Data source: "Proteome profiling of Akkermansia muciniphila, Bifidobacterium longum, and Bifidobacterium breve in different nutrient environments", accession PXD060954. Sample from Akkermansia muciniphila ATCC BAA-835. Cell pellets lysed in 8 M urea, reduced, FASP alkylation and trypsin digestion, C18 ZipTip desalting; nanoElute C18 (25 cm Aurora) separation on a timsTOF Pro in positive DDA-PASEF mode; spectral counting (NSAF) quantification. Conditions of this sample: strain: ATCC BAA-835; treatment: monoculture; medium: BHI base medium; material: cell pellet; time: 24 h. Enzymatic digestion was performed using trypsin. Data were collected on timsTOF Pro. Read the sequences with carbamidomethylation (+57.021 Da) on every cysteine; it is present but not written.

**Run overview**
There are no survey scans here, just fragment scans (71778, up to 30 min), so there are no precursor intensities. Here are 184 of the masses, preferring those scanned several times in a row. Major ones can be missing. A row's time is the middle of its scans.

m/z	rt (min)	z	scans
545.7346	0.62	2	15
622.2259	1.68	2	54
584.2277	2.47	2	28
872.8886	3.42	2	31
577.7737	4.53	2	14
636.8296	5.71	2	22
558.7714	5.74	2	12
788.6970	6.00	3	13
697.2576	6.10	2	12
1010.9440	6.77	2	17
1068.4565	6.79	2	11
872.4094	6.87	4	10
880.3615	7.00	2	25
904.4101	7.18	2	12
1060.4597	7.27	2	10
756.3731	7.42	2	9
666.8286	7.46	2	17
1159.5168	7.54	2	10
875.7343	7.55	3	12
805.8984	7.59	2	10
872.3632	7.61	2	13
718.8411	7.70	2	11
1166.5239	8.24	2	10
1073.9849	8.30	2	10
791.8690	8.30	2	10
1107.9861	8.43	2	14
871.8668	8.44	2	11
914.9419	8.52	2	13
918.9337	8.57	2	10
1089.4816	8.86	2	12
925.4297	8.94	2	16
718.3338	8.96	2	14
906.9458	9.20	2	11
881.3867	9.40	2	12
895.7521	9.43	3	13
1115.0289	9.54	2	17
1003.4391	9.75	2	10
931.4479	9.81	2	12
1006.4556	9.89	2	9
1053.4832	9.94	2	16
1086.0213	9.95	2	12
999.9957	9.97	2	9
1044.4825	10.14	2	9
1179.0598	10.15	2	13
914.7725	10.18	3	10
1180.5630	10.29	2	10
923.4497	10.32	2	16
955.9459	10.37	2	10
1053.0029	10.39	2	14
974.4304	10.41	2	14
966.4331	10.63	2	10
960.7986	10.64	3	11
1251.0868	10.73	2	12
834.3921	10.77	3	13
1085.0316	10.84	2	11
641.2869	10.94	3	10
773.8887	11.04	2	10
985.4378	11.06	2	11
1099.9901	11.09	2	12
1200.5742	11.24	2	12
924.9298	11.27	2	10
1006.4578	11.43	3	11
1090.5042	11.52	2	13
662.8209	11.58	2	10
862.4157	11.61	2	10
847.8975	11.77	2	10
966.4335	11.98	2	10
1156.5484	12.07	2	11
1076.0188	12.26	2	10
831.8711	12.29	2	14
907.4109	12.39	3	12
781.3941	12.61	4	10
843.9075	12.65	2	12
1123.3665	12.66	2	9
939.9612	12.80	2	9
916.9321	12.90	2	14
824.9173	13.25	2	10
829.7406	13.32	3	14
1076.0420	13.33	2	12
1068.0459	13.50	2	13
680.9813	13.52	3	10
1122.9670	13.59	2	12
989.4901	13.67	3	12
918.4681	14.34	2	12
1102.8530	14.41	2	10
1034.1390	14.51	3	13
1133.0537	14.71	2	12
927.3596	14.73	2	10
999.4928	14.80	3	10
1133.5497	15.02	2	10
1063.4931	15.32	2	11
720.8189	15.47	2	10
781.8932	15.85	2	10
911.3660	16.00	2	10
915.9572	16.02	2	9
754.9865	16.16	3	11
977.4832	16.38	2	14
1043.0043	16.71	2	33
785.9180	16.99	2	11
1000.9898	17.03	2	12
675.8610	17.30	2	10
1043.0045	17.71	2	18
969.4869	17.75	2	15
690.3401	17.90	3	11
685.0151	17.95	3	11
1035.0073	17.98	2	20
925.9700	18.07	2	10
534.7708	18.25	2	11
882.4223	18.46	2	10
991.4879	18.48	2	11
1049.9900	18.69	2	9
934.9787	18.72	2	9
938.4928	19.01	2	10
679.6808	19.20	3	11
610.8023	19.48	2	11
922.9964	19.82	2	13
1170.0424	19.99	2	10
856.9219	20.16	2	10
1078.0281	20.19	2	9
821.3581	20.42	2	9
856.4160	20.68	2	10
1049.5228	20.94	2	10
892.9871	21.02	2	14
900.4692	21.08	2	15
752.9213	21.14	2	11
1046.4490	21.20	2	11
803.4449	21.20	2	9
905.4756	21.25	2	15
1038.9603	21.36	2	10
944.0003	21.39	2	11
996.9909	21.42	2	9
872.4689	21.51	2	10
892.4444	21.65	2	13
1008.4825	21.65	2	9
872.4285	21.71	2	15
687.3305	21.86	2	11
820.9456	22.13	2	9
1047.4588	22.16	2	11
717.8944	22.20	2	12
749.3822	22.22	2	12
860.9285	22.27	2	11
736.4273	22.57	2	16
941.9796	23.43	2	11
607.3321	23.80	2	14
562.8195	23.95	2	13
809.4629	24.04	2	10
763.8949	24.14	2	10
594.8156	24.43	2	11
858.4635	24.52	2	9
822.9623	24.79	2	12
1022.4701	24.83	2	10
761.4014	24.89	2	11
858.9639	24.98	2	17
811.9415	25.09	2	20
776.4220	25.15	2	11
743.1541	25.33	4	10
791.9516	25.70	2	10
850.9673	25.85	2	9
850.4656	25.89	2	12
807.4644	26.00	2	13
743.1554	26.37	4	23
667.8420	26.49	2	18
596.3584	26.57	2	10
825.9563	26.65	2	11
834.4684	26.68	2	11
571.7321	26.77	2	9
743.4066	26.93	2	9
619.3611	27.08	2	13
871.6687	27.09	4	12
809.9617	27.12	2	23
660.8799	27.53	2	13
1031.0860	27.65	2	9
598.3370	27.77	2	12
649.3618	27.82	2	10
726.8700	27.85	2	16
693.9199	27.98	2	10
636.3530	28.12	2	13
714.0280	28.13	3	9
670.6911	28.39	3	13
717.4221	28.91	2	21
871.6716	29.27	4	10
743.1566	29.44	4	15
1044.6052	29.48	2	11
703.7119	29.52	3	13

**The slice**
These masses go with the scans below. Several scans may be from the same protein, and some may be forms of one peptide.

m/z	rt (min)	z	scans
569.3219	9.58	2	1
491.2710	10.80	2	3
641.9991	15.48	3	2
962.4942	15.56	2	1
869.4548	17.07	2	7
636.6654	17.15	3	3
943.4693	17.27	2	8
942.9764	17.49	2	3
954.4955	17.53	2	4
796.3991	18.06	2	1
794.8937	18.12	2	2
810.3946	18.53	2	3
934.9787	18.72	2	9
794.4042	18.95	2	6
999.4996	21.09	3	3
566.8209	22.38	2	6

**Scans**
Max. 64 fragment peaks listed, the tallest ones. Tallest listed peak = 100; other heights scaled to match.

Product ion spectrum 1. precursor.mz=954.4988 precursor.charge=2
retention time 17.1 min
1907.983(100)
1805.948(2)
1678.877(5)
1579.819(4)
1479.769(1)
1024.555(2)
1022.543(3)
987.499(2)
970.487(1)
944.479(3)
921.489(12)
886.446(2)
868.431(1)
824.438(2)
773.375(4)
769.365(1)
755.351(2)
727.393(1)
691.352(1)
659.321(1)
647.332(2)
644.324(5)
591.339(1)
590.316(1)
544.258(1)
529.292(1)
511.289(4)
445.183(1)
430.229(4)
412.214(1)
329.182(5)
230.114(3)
Peptide: TQVTVDEITPPHALMAGK (firm, 99%)
Source protein: Uncharacterized protein (Amuc_1127, B2UR68)
Identified fragments:
b2: 230.114
b3: 329.182
b4-H2O: 412.214
b4: 430.229
b5-H2O: 511.289
b5: 529.292
b6: 644.324
int(PPHALM): 647.332
y7: 727.393
b7-H2O: 755.351
b7: 773.375
y8: 824.438
b8-H2O: 868.431
b8: 886.446
y9: 921.489
b9-NH3: 970.487
b9: 987.499
y10: 1022.543
y15: 1579.819
y16: 1678.877
parent: 1907.983

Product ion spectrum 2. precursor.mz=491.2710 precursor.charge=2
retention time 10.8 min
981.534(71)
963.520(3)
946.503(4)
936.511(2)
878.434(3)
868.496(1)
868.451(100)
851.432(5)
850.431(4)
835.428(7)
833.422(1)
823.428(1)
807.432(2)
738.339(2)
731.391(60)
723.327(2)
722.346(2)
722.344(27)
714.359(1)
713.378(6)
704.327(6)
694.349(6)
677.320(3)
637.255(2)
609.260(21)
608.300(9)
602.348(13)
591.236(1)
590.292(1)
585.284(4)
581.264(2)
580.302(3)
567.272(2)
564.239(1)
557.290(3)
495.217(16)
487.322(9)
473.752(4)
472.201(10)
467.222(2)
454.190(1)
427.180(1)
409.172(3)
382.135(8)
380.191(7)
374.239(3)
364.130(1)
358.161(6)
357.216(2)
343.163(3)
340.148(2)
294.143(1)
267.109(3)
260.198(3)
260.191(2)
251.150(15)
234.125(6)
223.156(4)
Peptide: LHEDLNIK (firm, 99%)
Source protein: Uncharacterized protein (Amuc_1127, B2UR68)
Identified fragments:
a2: 223.156
b2: 251.150
y2: 260.198
int(HE): 267.109
int(EDL-H2O): 340.148
int(DLN): 343.163
y3-NH3: 357.216
int(EDL): 358.161
y3: 374.239
b3: 380.191
int(HED): 382.135
a4: 467.222
int(EDLN): 472.201
y4: 487.322
b4: 495.217
b5-H2O: 590.292
y5: 602.348
b5: 608.300
a6: 694.349
b6-H2O: 704.327
y6-H2O: 713.378
y6-NH3: 714.359
b6: 722.346
y6: 731.391
a7: 807.432
b7: 835.428
y7-H2O: 850.431
y7-NH3: 851.432
y7: 868.451
parent: 981.534

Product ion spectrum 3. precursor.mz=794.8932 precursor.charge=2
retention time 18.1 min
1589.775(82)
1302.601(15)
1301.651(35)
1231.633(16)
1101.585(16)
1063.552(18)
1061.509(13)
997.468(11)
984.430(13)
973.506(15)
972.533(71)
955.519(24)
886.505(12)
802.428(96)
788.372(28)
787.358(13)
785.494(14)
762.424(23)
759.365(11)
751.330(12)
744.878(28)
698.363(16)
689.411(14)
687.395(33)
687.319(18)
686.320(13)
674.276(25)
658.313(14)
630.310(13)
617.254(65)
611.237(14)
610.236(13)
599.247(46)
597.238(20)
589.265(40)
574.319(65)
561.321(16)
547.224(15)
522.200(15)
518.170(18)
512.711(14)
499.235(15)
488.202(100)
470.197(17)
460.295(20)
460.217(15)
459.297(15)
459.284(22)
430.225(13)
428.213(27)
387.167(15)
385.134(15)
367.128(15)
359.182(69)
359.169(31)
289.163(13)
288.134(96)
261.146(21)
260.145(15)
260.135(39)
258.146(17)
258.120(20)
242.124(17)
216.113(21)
Peptide: TWAEEGLDLN(deam)AIQK (good, 95%)
Source protein: Uncharacterized protein (Amuc_1127, B2UR68)
Identified fragments:
y2-NH3: 258.146
a2: 260.135
b2: 288.134
b3: 359.169
int(WAE): 387.167
int(N(deam)AIQ): 428.213
y4: 459.297
b4-H2O: 470.197
y5: 574.319
b5-H2O: 599.247
b5: 617.254
b6: 674.276
y6: 687.395
a7: 759.365
b7: 787.358
y7: 802.428
y9-NH3: 955.519
y9: 972.533
b9-H2O: 997.468
y10: 1101.585
y12: 1301.651

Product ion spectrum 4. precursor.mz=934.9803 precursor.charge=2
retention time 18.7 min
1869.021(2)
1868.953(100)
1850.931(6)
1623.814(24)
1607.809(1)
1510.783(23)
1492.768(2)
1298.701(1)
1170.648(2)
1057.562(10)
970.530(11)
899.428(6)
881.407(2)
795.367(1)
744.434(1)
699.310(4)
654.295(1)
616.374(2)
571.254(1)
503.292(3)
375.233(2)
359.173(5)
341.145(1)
Peptide: MINPDQLSPEQIQSIR (firm, 99%)
Source protein: Uncharacterized protein (Amuc_1127, B2UR68)
Identified fragments:
int(PDQ): 341.145
b3: 359.173
y3: 375.233
y4: 503.292
b5: 571.254
y5: 616.374
b6: 699.310
y6: 744.434
b7-NH3: 795.367
b8-H2O: 881.407
b8: 899.428
y8: 970.530
y9: 1057.562
y10: 1170.648
y11: 1298.701
y13-H2O: 1492.768
y13: 1510.783
y14-NH3: 1607.809
parent: 1868.953

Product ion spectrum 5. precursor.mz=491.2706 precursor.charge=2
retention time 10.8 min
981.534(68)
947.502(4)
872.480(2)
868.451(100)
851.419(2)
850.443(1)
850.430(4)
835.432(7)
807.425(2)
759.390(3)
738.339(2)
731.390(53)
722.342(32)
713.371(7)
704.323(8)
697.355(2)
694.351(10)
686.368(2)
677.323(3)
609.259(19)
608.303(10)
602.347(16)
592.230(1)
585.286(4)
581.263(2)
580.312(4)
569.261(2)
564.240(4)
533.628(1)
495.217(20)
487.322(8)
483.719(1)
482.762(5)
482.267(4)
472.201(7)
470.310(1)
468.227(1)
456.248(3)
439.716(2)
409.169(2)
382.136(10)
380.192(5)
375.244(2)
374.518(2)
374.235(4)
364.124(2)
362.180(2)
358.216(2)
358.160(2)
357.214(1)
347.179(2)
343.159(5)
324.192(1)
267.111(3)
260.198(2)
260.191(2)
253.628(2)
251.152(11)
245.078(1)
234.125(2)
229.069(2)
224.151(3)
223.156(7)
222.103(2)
Same precursor as scan 2 and at about the same time. Recurring here: scan 2's b6, b7, y2, y3, y4, y5, y6 and y7.
Peptide: LHEDLNIK (firm, 99%)
Source protein: Uncharacterized protein (Amuc_1127, B2UR68)
Identified fragments:
a2: 223.156
int(ED): 245.078
b2: 251.152
y2: 260.198
int(DLN): 343.159
y3-NH3: 357.214
int(EDL): 358.160
b3-H2O: 362.180
int(HED-H2O): 364.124
y3: 374.235
b3: 380.192
int(HED): 382.136
int(EDLN): 472.201
parent-H2O++: 482.267
parent-NH3++: 482.762
y4: 487.322
b4: 495.217
a5: 580.312
y5: 602.347
b5: 608.303
a6: 694.351
b6-H2O: 704.323
y6-H2O: 713.371
b6: 722.342
y6: 731.390
b7: 835.432
y7-H2O: 850.443
y7-NH3: 851.419
y7: 868.451
parent: 981.534

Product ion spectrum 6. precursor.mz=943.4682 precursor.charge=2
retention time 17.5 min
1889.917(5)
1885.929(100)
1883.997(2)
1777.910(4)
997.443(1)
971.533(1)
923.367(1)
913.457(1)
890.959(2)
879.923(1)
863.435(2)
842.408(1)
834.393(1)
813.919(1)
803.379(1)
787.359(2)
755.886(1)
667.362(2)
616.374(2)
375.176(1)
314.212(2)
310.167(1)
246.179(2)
Peptide: M(ox)INPDQLSPEQ(deam)IQSIR (speculative, 25%); alternatively M(ox)IN(deam)PDQLSPEQIQSIR (speculative, 10%)
Source protein: Uncharacterized protein (Amuc_1127, B2UR68), if the peptide is right
Identified fragments for the first candidate:
b3: 375.176
y5: 616.374
y8: 971.533
parent: 1885.929

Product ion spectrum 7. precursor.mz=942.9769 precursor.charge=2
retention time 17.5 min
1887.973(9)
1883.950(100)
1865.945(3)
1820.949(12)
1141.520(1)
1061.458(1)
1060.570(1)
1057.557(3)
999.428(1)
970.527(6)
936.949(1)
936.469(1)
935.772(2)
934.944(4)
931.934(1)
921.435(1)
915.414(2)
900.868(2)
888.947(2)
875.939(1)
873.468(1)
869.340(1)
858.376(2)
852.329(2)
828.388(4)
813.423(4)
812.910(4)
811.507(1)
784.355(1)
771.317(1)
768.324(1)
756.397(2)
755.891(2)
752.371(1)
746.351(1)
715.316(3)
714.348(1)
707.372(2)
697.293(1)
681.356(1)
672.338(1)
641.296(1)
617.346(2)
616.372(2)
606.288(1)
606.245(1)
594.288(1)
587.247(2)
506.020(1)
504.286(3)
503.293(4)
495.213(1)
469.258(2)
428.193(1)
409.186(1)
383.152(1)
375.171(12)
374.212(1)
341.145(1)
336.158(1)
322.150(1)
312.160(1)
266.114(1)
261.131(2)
Relative to scan 4, the neutral mass is about 15.99 Da heavier. Recurring here: scan 4's y4, y5, y8 and y9. Shifted by that mass: scan 4's b3 to 375.171, b5 to 587.247, b6 to 715.316, b8 to 915.414.
Peptide: M(ox)INPDQLSPEQIQSIR (firm, 99%)
Source protein: Uncharacterized protein (Amuc_1127, B2UR68)
Identified fragments:
b2: 261.131
int(PDQ): 341.145
b3: 375.171
y4: 503.293
b5: 587.247
y5: 616.372
b6-H2O: 697.293
y12++: 707.372
b6: 715.316
y13++: 755.891
y13++ isotope: 756.397
y14++: 812.910
b7: 828.388
y7: 873.468
b8: 915.414
y8: 970.527
y9: 1057.557
b10: 1141.520

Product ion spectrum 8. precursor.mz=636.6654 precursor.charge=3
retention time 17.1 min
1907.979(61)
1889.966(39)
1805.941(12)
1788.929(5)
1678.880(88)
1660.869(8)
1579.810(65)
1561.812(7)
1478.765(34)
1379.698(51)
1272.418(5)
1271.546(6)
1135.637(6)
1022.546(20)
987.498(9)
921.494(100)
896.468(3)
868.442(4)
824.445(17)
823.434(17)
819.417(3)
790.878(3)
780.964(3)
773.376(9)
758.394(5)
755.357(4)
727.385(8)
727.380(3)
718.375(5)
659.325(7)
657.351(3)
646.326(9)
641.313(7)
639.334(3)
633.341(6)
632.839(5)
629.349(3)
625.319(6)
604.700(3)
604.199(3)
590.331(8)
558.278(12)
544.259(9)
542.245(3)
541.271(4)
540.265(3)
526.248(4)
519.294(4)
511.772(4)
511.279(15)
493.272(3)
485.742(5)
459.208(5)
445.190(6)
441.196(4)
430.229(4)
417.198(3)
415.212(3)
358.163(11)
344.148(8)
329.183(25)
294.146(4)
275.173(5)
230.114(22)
Same neutral mass as scan 1, at another charge and at about the same time. Shared peaks include scan 1's b7, b9, y7, y8, y9, y10, y15 and y16.
Peptide: TQVTVDEITPPHALMAGK (firm, 99%)
Source protein: Uncharacterized protein (Amuc_1127, B2UR68)
Identified fragments:
b2: 230.114
y3: 275.173
b3: 329.183
int(DEI): 358.163
b4: 430.229
int(TVDE): 445.190
int(DEIT): 459.208
y10++: 511.772
y5: 519.294
y6: 590.331
y12++: 632.839
y12++ isotope: 633.341
y7: 727.385
b7-H2O: 755.357
b7: 773.376
y8: 824.445
b8-H2O: 868.442
y9: 921.494
b9: 987.498
y10: 1022.546
y11: 1135.637
y13: 1379.698
y14: 1478.765
y15-H2O: 1561.812
y15: 1579.810
y16-H2O: 1660.869
y16: 1678.880
y17-H2O: 1788.929
parent: 1907.979

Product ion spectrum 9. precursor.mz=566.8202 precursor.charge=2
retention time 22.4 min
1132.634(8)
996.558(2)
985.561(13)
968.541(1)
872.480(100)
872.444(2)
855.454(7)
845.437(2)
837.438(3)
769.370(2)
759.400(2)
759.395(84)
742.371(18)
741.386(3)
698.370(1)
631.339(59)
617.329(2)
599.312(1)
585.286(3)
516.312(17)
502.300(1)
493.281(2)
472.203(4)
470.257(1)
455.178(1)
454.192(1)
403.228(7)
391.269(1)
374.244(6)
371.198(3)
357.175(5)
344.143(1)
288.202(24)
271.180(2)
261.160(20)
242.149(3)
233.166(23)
Peptide: FLLQDLDIR (firm, 99%)
Source protein: Uncharacterized protein (Amuc_1127, B2UR68)
Identified fragments:
a2: 233.166
int(LQ): 242.149
b2: 261.160
y2: 288.202
int(DLD): 344.143
int(LQD): 357.175
y6-H2O++: 371.198
b3: 374.244
y3: 403.228
int(LLQD): 470.257
int(QDLD): 472.203
y8++: 493.281
b4: 502.300
y4: 516.312
b5-H2O: 599.312
b5: 617.329
y5: 631.339
y6-H2O: 741.386
y6-NH3: 742.371
y6: 759.400
b7: 845.437
y7-NH3: 855.454
y7: 872.480
y8-NH3: 968.541
y8: 985.561
parent: 1132.634

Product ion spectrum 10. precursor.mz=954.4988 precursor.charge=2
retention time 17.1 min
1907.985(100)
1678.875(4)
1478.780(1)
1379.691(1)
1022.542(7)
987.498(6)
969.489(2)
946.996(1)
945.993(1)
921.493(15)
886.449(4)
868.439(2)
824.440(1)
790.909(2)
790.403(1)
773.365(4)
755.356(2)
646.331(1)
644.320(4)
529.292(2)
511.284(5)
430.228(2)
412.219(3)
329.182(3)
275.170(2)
Same precursor as scan 1 and at about the same time. The peaks in common include that scan's b6, b7, b8, b9, y8, y9, y10 and y16.
Peptide: TQVTVDEITPPHALMAGK (firm, 99%)
Source protein: Uncharacterized protein (Amuc_1127, B2UR68)
Identified fragments:
y3: 275.170
b3: 329.182
b4-H2O: 412.219
b4: 430.228
b5-H2O: 511.284
b5: 529.292
b6: 644.320
b7-H2O: 755.356
b7: 773.365
y15++: 790.403
y8: 824.440
b8-H2O: 868.439
b8: 886.449
y9: 921.493
b9-H2O: 969.489
b9: 987.498
y10: 1022.542
y13: 1379.691
y16: 1678.875
parent: 1907.985

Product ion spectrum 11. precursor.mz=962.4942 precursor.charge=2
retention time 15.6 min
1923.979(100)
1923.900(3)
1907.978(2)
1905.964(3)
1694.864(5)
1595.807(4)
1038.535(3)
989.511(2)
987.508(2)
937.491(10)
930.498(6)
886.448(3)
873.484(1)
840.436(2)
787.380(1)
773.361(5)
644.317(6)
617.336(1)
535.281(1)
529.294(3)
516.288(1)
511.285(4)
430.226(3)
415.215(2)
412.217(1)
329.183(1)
Compared with scan 1, the neutral mass is about 15.99 Da heavier. Shared peaks include scan 1's b3, b4, b5, b6, b7, b8 and b9. Shifted by that mass: scan 1's y8 to 840.436, y9 to 937.491, y10 to 1038.535, y15 to 1595.807, y16 to 1694.864.
Peptide: TQVTVDEITPPHALM(ox)AGK (firm, 99%)
Source protein: Uncharacterized protein (Amuc_1127, B2UR68)
Identified fragments:
b3: 329.183
b4-H2O: 412.217
int(VTVD): 415.215
b4: 430.226
b5-H2O: 511.285
int(PPHAL): 516.288
b5: 529.294
y5: 535.281
b6: 644.317
b7: 773.361
y8: 840.436
y9-CH4SO: 873.484
b8: 886.448
parent-CH4SO++: 930.498
y9: 937.491
b9: 987.508
y10: 1038.535
y15: 1595.807
y16: 1694.864
parent: 1923.979

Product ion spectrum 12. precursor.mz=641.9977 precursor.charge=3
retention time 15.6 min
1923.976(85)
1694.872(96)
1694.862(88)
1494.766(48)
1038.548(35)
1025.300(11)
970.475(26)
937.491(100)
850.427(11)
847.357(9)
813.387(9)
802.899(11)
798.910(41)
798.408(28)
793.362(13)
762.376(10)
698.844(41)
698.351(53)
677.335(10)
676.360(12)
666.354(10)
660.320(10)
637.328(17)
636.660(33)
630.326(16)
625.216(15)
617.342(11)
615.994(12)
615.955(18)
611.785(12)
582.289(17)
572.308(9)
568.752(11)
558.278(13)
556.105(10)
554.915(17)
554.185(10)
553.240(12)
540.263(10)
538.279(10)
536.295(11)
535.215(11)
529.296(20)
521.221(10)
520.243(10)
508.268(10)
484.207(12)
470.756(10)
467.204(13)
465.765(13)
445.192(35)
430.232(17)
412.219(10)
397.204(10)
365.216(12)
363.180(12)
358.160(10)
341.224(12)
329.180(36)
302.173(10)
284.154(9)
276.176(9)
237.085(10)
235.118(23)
Same neutral mass as scan 11, in a different charge state and at about the same time. The peaks in common include that scan's b3, b4, b5, y9, y10 and y16.
Peptide: TQVTVDEITPPHALM(ox)AGK (good, 90%)
Source protein: Uncharacterized protein (Amuc_1127, B2UR68)
Identified fragments:
b3: 329.180
int(DEI): 358.160
b4-H2O: 412.219
b4: 430.232
int(TVDE): 445.192
b5: 529.296
y13-CH4SO++: 666.354
y13++: 698.351
y15++: 798.408
y15++ isotope: 798.910
y9: 937.491
b9-NH3: 970.475
y10: 1038.548
y14: 1494.766
y16: 1694.872
parent: 1923.976

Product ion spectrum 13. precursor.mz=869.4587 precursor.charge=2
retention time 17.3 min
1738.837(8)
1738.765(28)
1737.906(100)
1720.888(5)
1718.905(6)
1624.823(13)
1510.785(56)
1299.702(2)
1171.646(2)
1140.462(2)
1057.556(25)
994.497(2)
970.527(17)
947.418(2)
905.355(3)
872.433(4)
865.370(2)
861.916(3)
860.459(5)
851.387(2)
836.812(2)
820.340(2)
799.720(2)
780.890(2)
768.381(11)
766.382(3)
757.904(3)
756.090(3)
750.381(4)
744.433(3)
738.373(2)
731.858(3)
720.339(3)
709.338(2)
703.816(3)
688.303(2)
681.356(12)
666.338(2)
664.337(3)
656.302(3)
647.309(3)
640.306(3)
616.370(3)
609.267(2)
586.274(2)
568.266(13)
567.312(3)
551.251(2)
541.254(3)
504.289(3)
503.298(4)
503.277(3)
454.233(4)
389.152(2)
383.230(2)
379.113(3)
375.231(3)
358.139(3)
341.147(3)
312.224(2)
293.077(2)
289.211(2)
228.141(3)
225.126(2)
Compared with scan 4, the neutral mass is about 131.04 Da lighter. Shared peaks include scan 4's y3, y4, y5, y6, y8, y9 and y13. Moved by the same mass: scan 4's b6 to 568.266 (b5 here), b8 to 768.381 (b7 here).
Peptide: INPDQLSPEQIQSIR (firm, 99%)
Source protein: Uncharacterized protein (Amuc_1127, B2UR68)
Identified fragments:
int(PDQ): 341.147
y3: 375.231
y4: 503.298
b5-NH3: 551.251
b5: 568.266
y5: 616.370
b6-NH3: 664.337
b6: 681.356
y6: 744.433
b7-H2O: 750.381
b7: 768.381
parent-H2O++: 860.459
y8: 970.527
b9: 994.497
y9: 1057.556
y13: 1510.785
y14: 1624.823
parent: 1737.906

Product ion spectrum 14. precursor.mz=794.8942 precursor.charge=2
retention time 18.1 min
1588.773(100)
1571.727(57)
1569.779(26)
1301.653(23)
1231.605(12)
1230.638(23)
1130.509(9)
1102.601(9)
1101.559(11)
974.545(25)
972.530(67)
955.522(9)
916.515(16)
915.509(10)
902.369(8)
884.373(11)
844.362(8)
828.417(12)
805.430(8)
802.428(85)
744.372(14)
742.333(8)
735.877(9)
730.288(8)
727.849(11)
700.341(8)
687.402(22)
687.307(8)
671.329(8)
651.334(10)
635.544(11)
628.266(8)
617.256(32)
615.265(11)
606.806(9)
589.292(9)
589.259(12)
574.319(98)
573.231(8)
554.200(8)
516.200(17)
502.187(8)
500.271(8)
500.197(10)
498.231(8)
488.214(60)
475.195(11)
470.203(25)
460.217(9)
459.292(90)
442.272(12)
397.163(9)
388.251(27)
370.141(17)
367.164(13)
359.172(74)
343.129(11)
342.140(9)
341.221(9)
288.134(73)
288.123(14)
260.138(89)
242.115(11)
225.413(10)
The same precursor as scan 3 and at about the same time. Shared peaks include scan 3's b3, b5, y4, y5, y6, y7, y9 and y12.
Peptide: TWAEEGLDLN(deam)AIQK (firm, 99%)
Source protein: Uncharacterized protein (Amuc_1127, B2UR68)
Identified fragments:
a2: 260.138
b2: 288.134
b3: 359.172
y3: 388.251
y4-NH3: 442.272
y4: 459.292
a4: 460.217
b4-H2O: 470.203
b4: 488.214
y5: 574.319
a5: 589.259
y11-H2O++: 606.806
b5: 617.256
y12++: 651.334
y6: 687.402
y13++: 744.372
y7: 802.428
b8-H2O: 884.373
y8: 915.509
y9-NH3: 955.522
y9: 972.530
y10: 1101.559
b10: 1130.509
y11: 1230.638
y12: 1301.653
parent: 1588.773

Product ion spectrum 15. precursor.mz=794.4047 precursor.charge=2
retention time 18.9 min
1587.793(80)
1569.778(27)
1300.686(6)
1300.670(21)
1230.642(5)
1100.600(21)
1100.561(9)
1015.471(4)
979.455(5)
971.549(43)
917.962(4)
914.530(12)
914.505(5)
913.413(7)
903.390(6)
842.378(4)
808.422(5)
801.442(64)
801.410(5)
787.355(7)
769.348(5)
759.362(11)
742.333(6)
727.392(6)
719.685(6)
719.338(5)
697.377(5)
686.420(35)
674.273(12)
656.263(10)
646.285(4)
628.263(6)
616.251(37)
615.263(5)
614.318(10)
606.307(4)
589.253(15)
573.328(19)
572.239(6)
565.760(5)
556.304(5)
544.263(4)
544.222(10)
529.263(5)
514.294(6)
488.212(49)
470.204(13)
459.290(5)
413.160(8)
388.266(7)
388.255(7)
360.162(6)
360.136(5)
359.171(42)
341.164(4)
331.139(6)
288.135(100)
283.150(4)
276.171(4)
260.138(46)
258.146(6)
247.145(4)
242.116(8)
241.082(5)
Compared with scan 3, this peptide measures about 0.98 Da lighter. The peaks in common include that scan's b2, b3, b6, b7 and y4. Shifted by that mass: that scan's y5 to 573.328, y6 to 686.420, y7 to 801.442, y9 to 971.549, y10 to 1100.600.
Peptide: TWAEEGLDLNAIQK (firm, 99%)
Source protein: Uncharacterized protein (Amuc_1127, B2UR68)
Identified fragments:
y2-NH3: 258.146
a2: 260.138
b2: 288.135
b3-H2O: 341.164
b3: 359.171
y3: 388.255
y4: 459.290
b4-H2O: 470.204
b4: 488.212
y5-NH3: 556.304
y5: 573.328
y11-H2O++: 606.307
a6: 646.285
b6-H2O: 656.263
b6: 674.273
y6: 686.420
a7: 759.362
b7-H2O: 769.348
b7: 787.355
y7: 801.442
y8: 914.530
y9: 971.549
b9: 1015.471
y10: 1100.600
y12: 1300.670
parent: 1587.793

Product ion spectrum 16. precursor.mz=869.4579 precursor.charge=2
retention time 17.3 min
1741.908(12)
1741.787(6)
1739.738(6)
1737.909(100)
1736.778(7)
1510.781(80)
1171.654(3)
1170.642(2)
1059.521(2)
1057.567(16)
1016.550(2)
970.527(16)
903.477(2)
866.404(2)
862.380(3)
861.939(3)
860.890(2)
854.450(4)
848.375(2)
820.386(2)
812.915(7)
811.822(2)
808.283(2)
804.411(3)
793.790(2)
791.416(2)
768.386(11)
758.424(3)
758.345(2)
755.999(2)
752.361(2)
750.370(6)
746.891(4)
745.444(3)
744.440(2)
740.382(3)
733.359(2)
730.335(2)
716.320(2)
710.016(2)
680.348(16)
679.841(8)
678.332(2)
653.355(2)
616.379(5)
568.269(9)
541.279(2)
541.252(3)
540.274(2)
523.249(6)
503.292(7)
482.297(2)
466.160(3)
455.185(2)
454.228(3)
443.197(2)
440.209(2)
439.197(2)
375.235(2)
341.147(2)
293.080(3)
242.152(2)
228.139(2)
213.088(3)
The same precursor as scan 13 and at about the same time. Recurring here: that scan's b7, y3, y4, y5, y6, y8, y9 and y13.
Peptide: INPDQLSPEQIQSIR (firm, 99%)
Source protein: Uncharacterized protein (Amuc_1127, B2UR68)
Identified fragments:
int(PD): 213.088
b2: 228.139
int(QL): 242.152
int(PDQ): 341.147
y3: 375.235
b4: 440.209
int(PDQL): 454.228
int(NPDQ): 455.185
y4: 503.292
a5: 540.274
b5: 568.269
y5: 616.379
y6: 744.440
y13-H2O++: 746.891
b7-H2O: 750.370
b7: 768.386
y14-NH3++: 804.411
y14++: 812.915
y8: 970.527
y9: 1057.567
y10: 1170.642
y13: 1510.781
parent: 1737.909

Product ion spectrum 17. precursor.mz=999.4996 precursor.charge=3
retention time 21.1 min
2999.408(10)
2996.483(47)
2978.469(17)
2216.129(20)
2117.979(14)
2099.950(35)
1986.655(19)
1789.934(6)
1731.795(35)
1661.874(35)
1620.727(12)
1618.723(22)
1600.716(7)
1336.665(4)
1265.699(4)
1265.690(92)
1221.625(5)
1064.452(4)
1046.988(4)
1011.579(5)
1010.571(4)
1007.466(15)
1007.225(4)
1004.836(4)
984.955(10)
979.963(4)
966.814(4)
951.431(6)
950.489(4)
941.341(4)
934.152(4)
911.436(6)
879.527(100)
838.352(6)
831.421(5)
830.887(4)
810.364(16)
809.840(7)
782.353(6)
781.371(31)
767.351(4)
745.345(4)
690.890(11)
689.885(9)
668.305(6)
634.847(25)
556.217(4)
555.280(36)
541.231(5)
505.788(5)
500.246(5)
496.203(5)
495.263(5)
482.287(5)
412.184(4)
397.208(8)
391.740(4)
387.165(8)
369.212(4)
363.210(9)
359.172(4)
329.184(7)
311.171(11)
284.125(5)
Peptide: ISQPEPEPEAEQPGELPGTMPPPASLLGK (good, 90%)
Source protein: Uncharacterized protein (Amuc_1127, B2UR68)
Identified fragments:
int(PGE): 284.125
b3-H2O: 311.171
b3: 329.184
int(LPGT): 369.212
y8++: 391.740
int(PGEL): 397.208
int(EQPG): 412.184
y10++: 505.788
b5: 555.280
y14++: 689.885
b7: 781.371
y9: 879.527
b9: 1007.466
y10: 1010.571
y24++: 1221.625
y13: 1265.690
b15-H2O: 1600.716
b15: 1618.723
y17: 1661.874
b16: 1731.795
y18: 1789.934
b20-H2O: 2099.950
b20: 2117.979
y22: 2216.129
parent: 2996.483

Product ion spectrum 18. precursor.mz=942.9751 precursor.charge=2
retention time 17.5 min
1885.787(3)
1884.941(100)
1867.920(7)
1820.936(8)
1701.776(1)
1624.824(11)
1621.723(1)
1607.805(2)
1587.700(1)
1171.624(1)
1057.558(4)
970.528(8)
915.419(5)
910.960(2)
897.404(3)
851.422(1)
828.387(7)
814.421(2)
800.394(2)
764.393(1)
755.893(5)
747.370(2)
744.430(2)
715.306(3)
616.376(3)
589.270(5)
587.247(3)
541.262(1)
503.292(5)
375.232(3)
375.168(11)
The same precursor as scan 7 and at about the same time. Shared peaks include that scan's b6, b7, b8, y4, y5, y8, y9 and y13++.
Peptide: M(ox)INPDQLSPEQIQSIR (firm, 99%)
Source protein: Uncharacterized protein (Amuc_1127, B2UR68)
Identified fragments:
b3: 375.168
y3: 375.232
y4: 503.292
int(PDQLS): 541.262
b5: 587.247
y5: 616.376
b6: 715.306
y6: 744.430
y13++: 755.893
b7-CH4SO: 764.393
a7: 800.394
b7: 828.387
b8-CH4SO: 851.422
b8-H2O: 897.404
b8: 915.419
y8: 970.528
y9: 1057.558
y14-NH3: 1607.805
y14: 1624.824
parent: 1884.941

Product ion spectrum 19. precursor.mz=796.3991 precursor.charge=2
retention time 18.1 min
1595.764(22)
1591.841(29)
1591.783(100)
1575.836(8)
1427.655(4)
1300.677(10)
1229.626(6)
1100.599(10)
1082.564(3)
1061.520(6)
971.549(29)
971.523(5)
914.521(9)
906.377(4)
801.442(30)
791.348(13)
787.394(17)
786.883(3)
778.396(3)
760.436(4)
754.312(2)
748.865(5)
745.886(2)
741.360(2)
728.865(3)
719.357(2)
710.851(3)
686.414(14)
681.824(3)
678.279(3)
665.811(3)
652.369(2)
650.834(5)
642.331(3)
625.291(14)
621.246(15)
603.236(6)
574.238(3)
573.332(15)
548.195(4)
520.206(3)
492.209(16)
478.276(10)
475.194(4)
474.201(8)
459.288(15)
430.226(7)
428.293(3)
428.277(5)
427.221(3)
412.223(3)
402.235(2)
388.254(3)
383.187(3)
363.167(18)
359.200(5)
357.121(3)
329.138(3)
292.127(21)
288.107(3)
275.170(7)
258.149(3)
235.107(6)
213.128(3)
Compared with scan 15, this peptide measures about 3.99 Da heavier. Shared peaks include that scan's y4, y5, y6, y7, y8, y9, y10 and y12. Moved by the same mass: scan 15's b2 to 292.127, b3 to 363.167, b4 to 492.209, b7 to 791.348.
Peptide: TW(kyn)AEEGLDLNAIQK (good, 90%)
Source protein: Uncharacterized protein (Amuc_1127, B2UR68)
Identified fragments:
y2-NH3: 258.149
y2: 275.170
b2: 292.127
b3: 363.167
y3: 388.254
y4: 459.288
b4-H2O: 474.201
b4: 492.209
y5: 573.332
b5-H2O: 603.236
b5: 621.246
y12-NH3++: 642.331
y12++: 650.834
b6: 678.279
y6: 686.414
y13++: 745.886
parent-H2O++: 787.394
b7: 791.348
y7: 801.442
b8: 906.377
y8: 914.521
y9: 971.549
y10-H2O: 1082.564
y10: 1100.599
y11: 1229.626
y12: 1300.677
b13-H2O: 1427.655
parent: 1591.783

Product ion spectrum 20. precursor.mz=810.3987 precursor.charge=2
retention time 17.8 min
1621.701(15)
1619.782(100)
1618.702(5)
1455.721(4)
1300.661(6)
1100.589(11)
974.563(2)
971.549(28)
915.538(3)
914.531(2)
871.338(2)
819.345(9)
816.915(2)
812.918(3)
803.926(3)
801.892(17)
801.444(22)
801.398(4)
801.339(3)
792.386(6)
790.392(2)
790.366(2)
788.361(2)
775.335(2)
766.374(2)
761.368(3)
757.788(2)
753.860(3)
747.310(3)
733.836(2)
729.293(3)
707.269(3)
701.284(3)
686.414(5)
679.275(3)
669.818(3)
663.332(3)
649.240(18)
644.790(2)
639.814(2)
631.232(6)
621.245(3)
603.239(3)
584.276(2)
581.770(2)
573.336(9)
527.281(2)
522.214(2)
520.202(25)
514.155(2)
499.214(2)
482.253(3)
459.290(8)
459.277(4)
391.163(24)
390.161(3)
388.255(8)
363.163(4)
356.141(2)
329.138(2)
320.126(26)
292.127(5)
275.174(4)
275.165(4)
Compared with scan 15, this peptide measures about 31.99 Da heavier. The peaks in common include scan 15's y4, y5, y6, y7, y8, y9, y10 and y12. Moved by the same mass: scan 15's b2 to 320.126, b3 to 391.163, b4 to 520.202, b7 to 819.345.
Peptide: TW(diox)AEEGLDLNAIQK (good, 90%)
Source protein: Uncharacterized protein (Amuc_1127, B2UR68)
Identified fragments:
y2: 275.174
a2: 292.127
b2: 320.126
a3: 363.163
y3: 388.255
b3: 391.163
y4: 459.290
b4: 520.202
y5: 573.336
b5-H2O: 631.232
b5: 649.240
y6: 686.414
b7-H2O: 801.339
parent-H2O++: 801.398
y7: 801.444
parent-NH3++: 801.892
b7: 819.345
y8: 914.531
y9: 971.549
y10: 1100.589
y12: 1300.661
parent: 1619.782

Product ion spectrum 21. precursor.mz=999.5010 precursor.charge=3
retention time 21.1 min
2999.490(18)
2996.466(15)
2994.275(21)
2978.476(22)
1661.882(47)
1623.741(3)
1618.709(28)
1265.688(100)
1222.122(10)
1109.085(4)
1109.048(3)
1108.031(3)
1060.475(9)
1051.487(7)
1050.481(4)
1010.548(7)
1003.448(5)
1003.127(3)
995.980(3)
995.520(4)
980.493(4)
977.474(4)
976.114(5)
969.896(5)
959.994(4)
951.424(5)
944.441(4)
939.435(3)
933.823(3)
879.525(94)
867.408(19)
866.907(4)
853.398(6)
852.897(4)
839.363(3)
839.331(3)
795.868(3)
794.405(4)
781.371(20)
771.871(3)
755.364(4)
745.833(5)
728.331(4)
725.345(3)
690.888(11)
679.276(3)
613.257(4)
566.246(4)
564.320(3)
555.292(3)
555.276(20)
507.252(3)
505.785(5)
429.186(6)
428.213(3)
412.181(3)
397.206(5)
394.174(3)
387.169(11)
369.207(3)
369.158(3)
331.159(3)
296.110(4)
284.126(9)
The same precursor as scan 17 and at about the same time. Shared peaks include that scan's b5, b7, b15, y9, y10++, y13 and y17.
Peptide: ISQPEPEPEAEQPGELPGTMPPPASLLGK (good, 90%)
Source protein: Uncharacterized protein (Amuc_1127, B2UR68)
Identified fragments:
int(PGTM): 387.169
int(PGEL): 397.206
int(EQPG): 412.181
y10++: 505.785
b5: 555.276
b7: 781.371
y9: 879.525
y19++: 959.994
y20++: 995.520
b10-H2O: 1060.475
y13: 1265.688
b15: 1618.709
y17: 1661.882
parent: 2996.466

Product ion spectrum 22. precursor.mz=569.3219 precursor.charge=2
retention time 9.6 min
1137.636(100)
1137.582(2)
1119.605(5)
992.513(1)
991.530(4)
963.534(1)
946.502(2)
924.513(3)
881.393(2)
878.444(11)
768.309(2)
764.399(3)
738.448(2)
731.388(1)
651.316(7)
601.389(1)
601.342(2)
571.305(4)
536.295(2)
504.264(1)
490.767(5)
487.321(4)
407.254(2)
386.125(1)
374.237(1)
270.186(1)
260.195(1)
Against scan 2, this peptide measures about 156.10 Da heavier. The peaks in common include that scan's y2, y3, y4 and y6. Shifted by that mass: scan 2's b3 to 536.295 (b4 here), b4 to 651.316 (b5 here), b5 to 764.399 (b6 here), b6 to 878.444 (b7 here), b7 to 991.530 (b8 here).
Peptide: RLHEDLNIK (firm, 99%)
Source protein: Uncharacterized protein (Amuc_1127, B2UR68)
Identified fragments:
y2: 260.195
y3: 374.237
y4: 487.321
b4: 536.295
b5: 651.316
y6: 731.388
b6: 764.399
b7: 878.444
a8: 963.534
b8: 991.530
parent: 1137.636

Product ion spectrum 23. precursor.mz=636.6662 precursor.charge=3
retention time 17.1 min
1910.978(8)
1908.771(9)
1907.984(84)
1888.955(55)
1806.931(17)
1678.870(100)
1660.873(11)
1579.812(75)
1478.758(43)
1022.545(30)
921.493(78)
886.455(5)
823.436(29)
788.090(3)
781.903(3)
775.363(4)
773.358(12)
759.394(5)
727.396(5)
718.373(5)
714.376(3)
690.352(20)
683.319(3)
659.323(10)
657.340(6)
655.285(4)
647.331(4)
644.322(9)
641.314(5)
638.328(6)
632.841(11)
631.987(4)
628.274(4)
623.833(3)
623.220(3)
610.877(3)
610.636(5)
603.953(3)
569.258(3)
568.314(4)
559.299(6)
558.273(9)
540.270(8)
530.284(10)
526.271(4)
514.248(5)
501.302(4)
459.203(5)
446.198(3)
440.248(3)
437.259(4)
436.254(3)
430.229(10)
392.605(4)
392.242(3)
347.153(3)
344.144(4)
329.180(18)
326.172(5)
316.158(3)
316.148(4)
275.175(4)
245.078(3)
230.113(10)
The same precursor as scan 8 and at about the same time. The peaks in common include that scan's y3, y7, y9, y10, y12++, y14, y15 and y16.
Peptide: TQVTVDEITPPHALMAGK (firm, 99%)
Source protein: Uncharacterized protein (Amuc_1127, B2UR68)
Identified fragments:
b2: 230.113
int(DE): 245.078
y3: 275.175
int(TVD): 316.148
b3: 329.180
int(VDE): 344.144
b4: 430.229
y11++: 568.314
y12-H2O++: 623.833
y12++: 632.841
b6: 644.322
int(PPHALM): 647.331
y13++: 690.352
y7: 727.396
b7: 773.358
y15-NH3++: 781.903
b8: 886.455
y9: 921.493
y10: 1022.545
y14: 1478.758
y15: 1579.812
y16-H2O: 1660.873
y16: 1678.870
y17: 1806.931
parent: 1907.984

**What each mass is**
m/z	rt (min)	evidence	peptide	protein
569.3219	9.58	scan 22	RLHEDLNIK	Uncharacterized protein (B2UR68)
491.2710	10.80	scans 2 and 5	LHEDLNIK	Uncharacterized protein (B2UR68)
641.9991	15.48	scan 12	TQVTVDEITPPHALM(ox)AGK	Uncharacterized protein (B2UR68)
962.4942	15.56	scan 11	TQVTVDEITPPHALM(ox)AGK	Uncharacterized protein (B2UR68)
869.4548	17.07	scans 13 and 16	INPDQLSPEQIQSIR	Uncharacterized protein (B2UR68)
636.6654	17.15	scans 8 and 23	TQVTVDEITPPHALMAGK	Uncharacterized protein (B2UR68)
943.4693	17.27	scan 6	M(ox)INPDQLSPEQ(deam)IQSIR (only a guess)	Uncharacterized protein (B2UR68), if the peptide is right
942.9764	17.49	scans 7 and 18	M(ox)INPDQLSPEQIQSIR	Uncharacterized protein (B2UR68)
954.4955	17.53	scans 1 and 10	TQVTVDEITPPHALMAGK	Uncharacterized protein (B2UR68)
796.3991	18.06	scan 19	TW(kyn)AEEGLDLNAIQK	Uncharacterized protein (B2UR68)
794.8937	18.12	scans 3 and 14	TWAEEGLDLN(deam)AIQK	Uncharacterized protein (B2UR68)
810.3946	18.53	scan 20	TW(diox)AEEGLDLNAIQK	Uncharacterized protein (B2UR68)
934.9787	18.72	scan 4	MINPDQLSPEQIQSIR	Uncharacterized protein (B2UR68)
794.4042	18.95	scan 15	TWAEEGLDLNAIQK	Uncharacterized protein (B2UR68)
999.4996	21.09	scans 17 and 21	ISQPEPEPEAEQPGELPGTMPPPASLLGK	Uncharacterized protein (B2UR68)
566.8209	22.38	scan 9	FLLQDLDIR	Uncharacterized protein (B2UR68)

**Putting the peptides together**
- Scans 1, 2, 3, 4, 5, 7, 8, 9, 10, 11, 12, 13, 14, 15, 16, 17, 18, 19, 20, 21, 22 and 23: 8 peptides of Uncharacterized protein (Amuc_1127, B2UR68). These scans cover residues 1-39 and 47-102 of its 153 residues. Scan 6 may belong here too.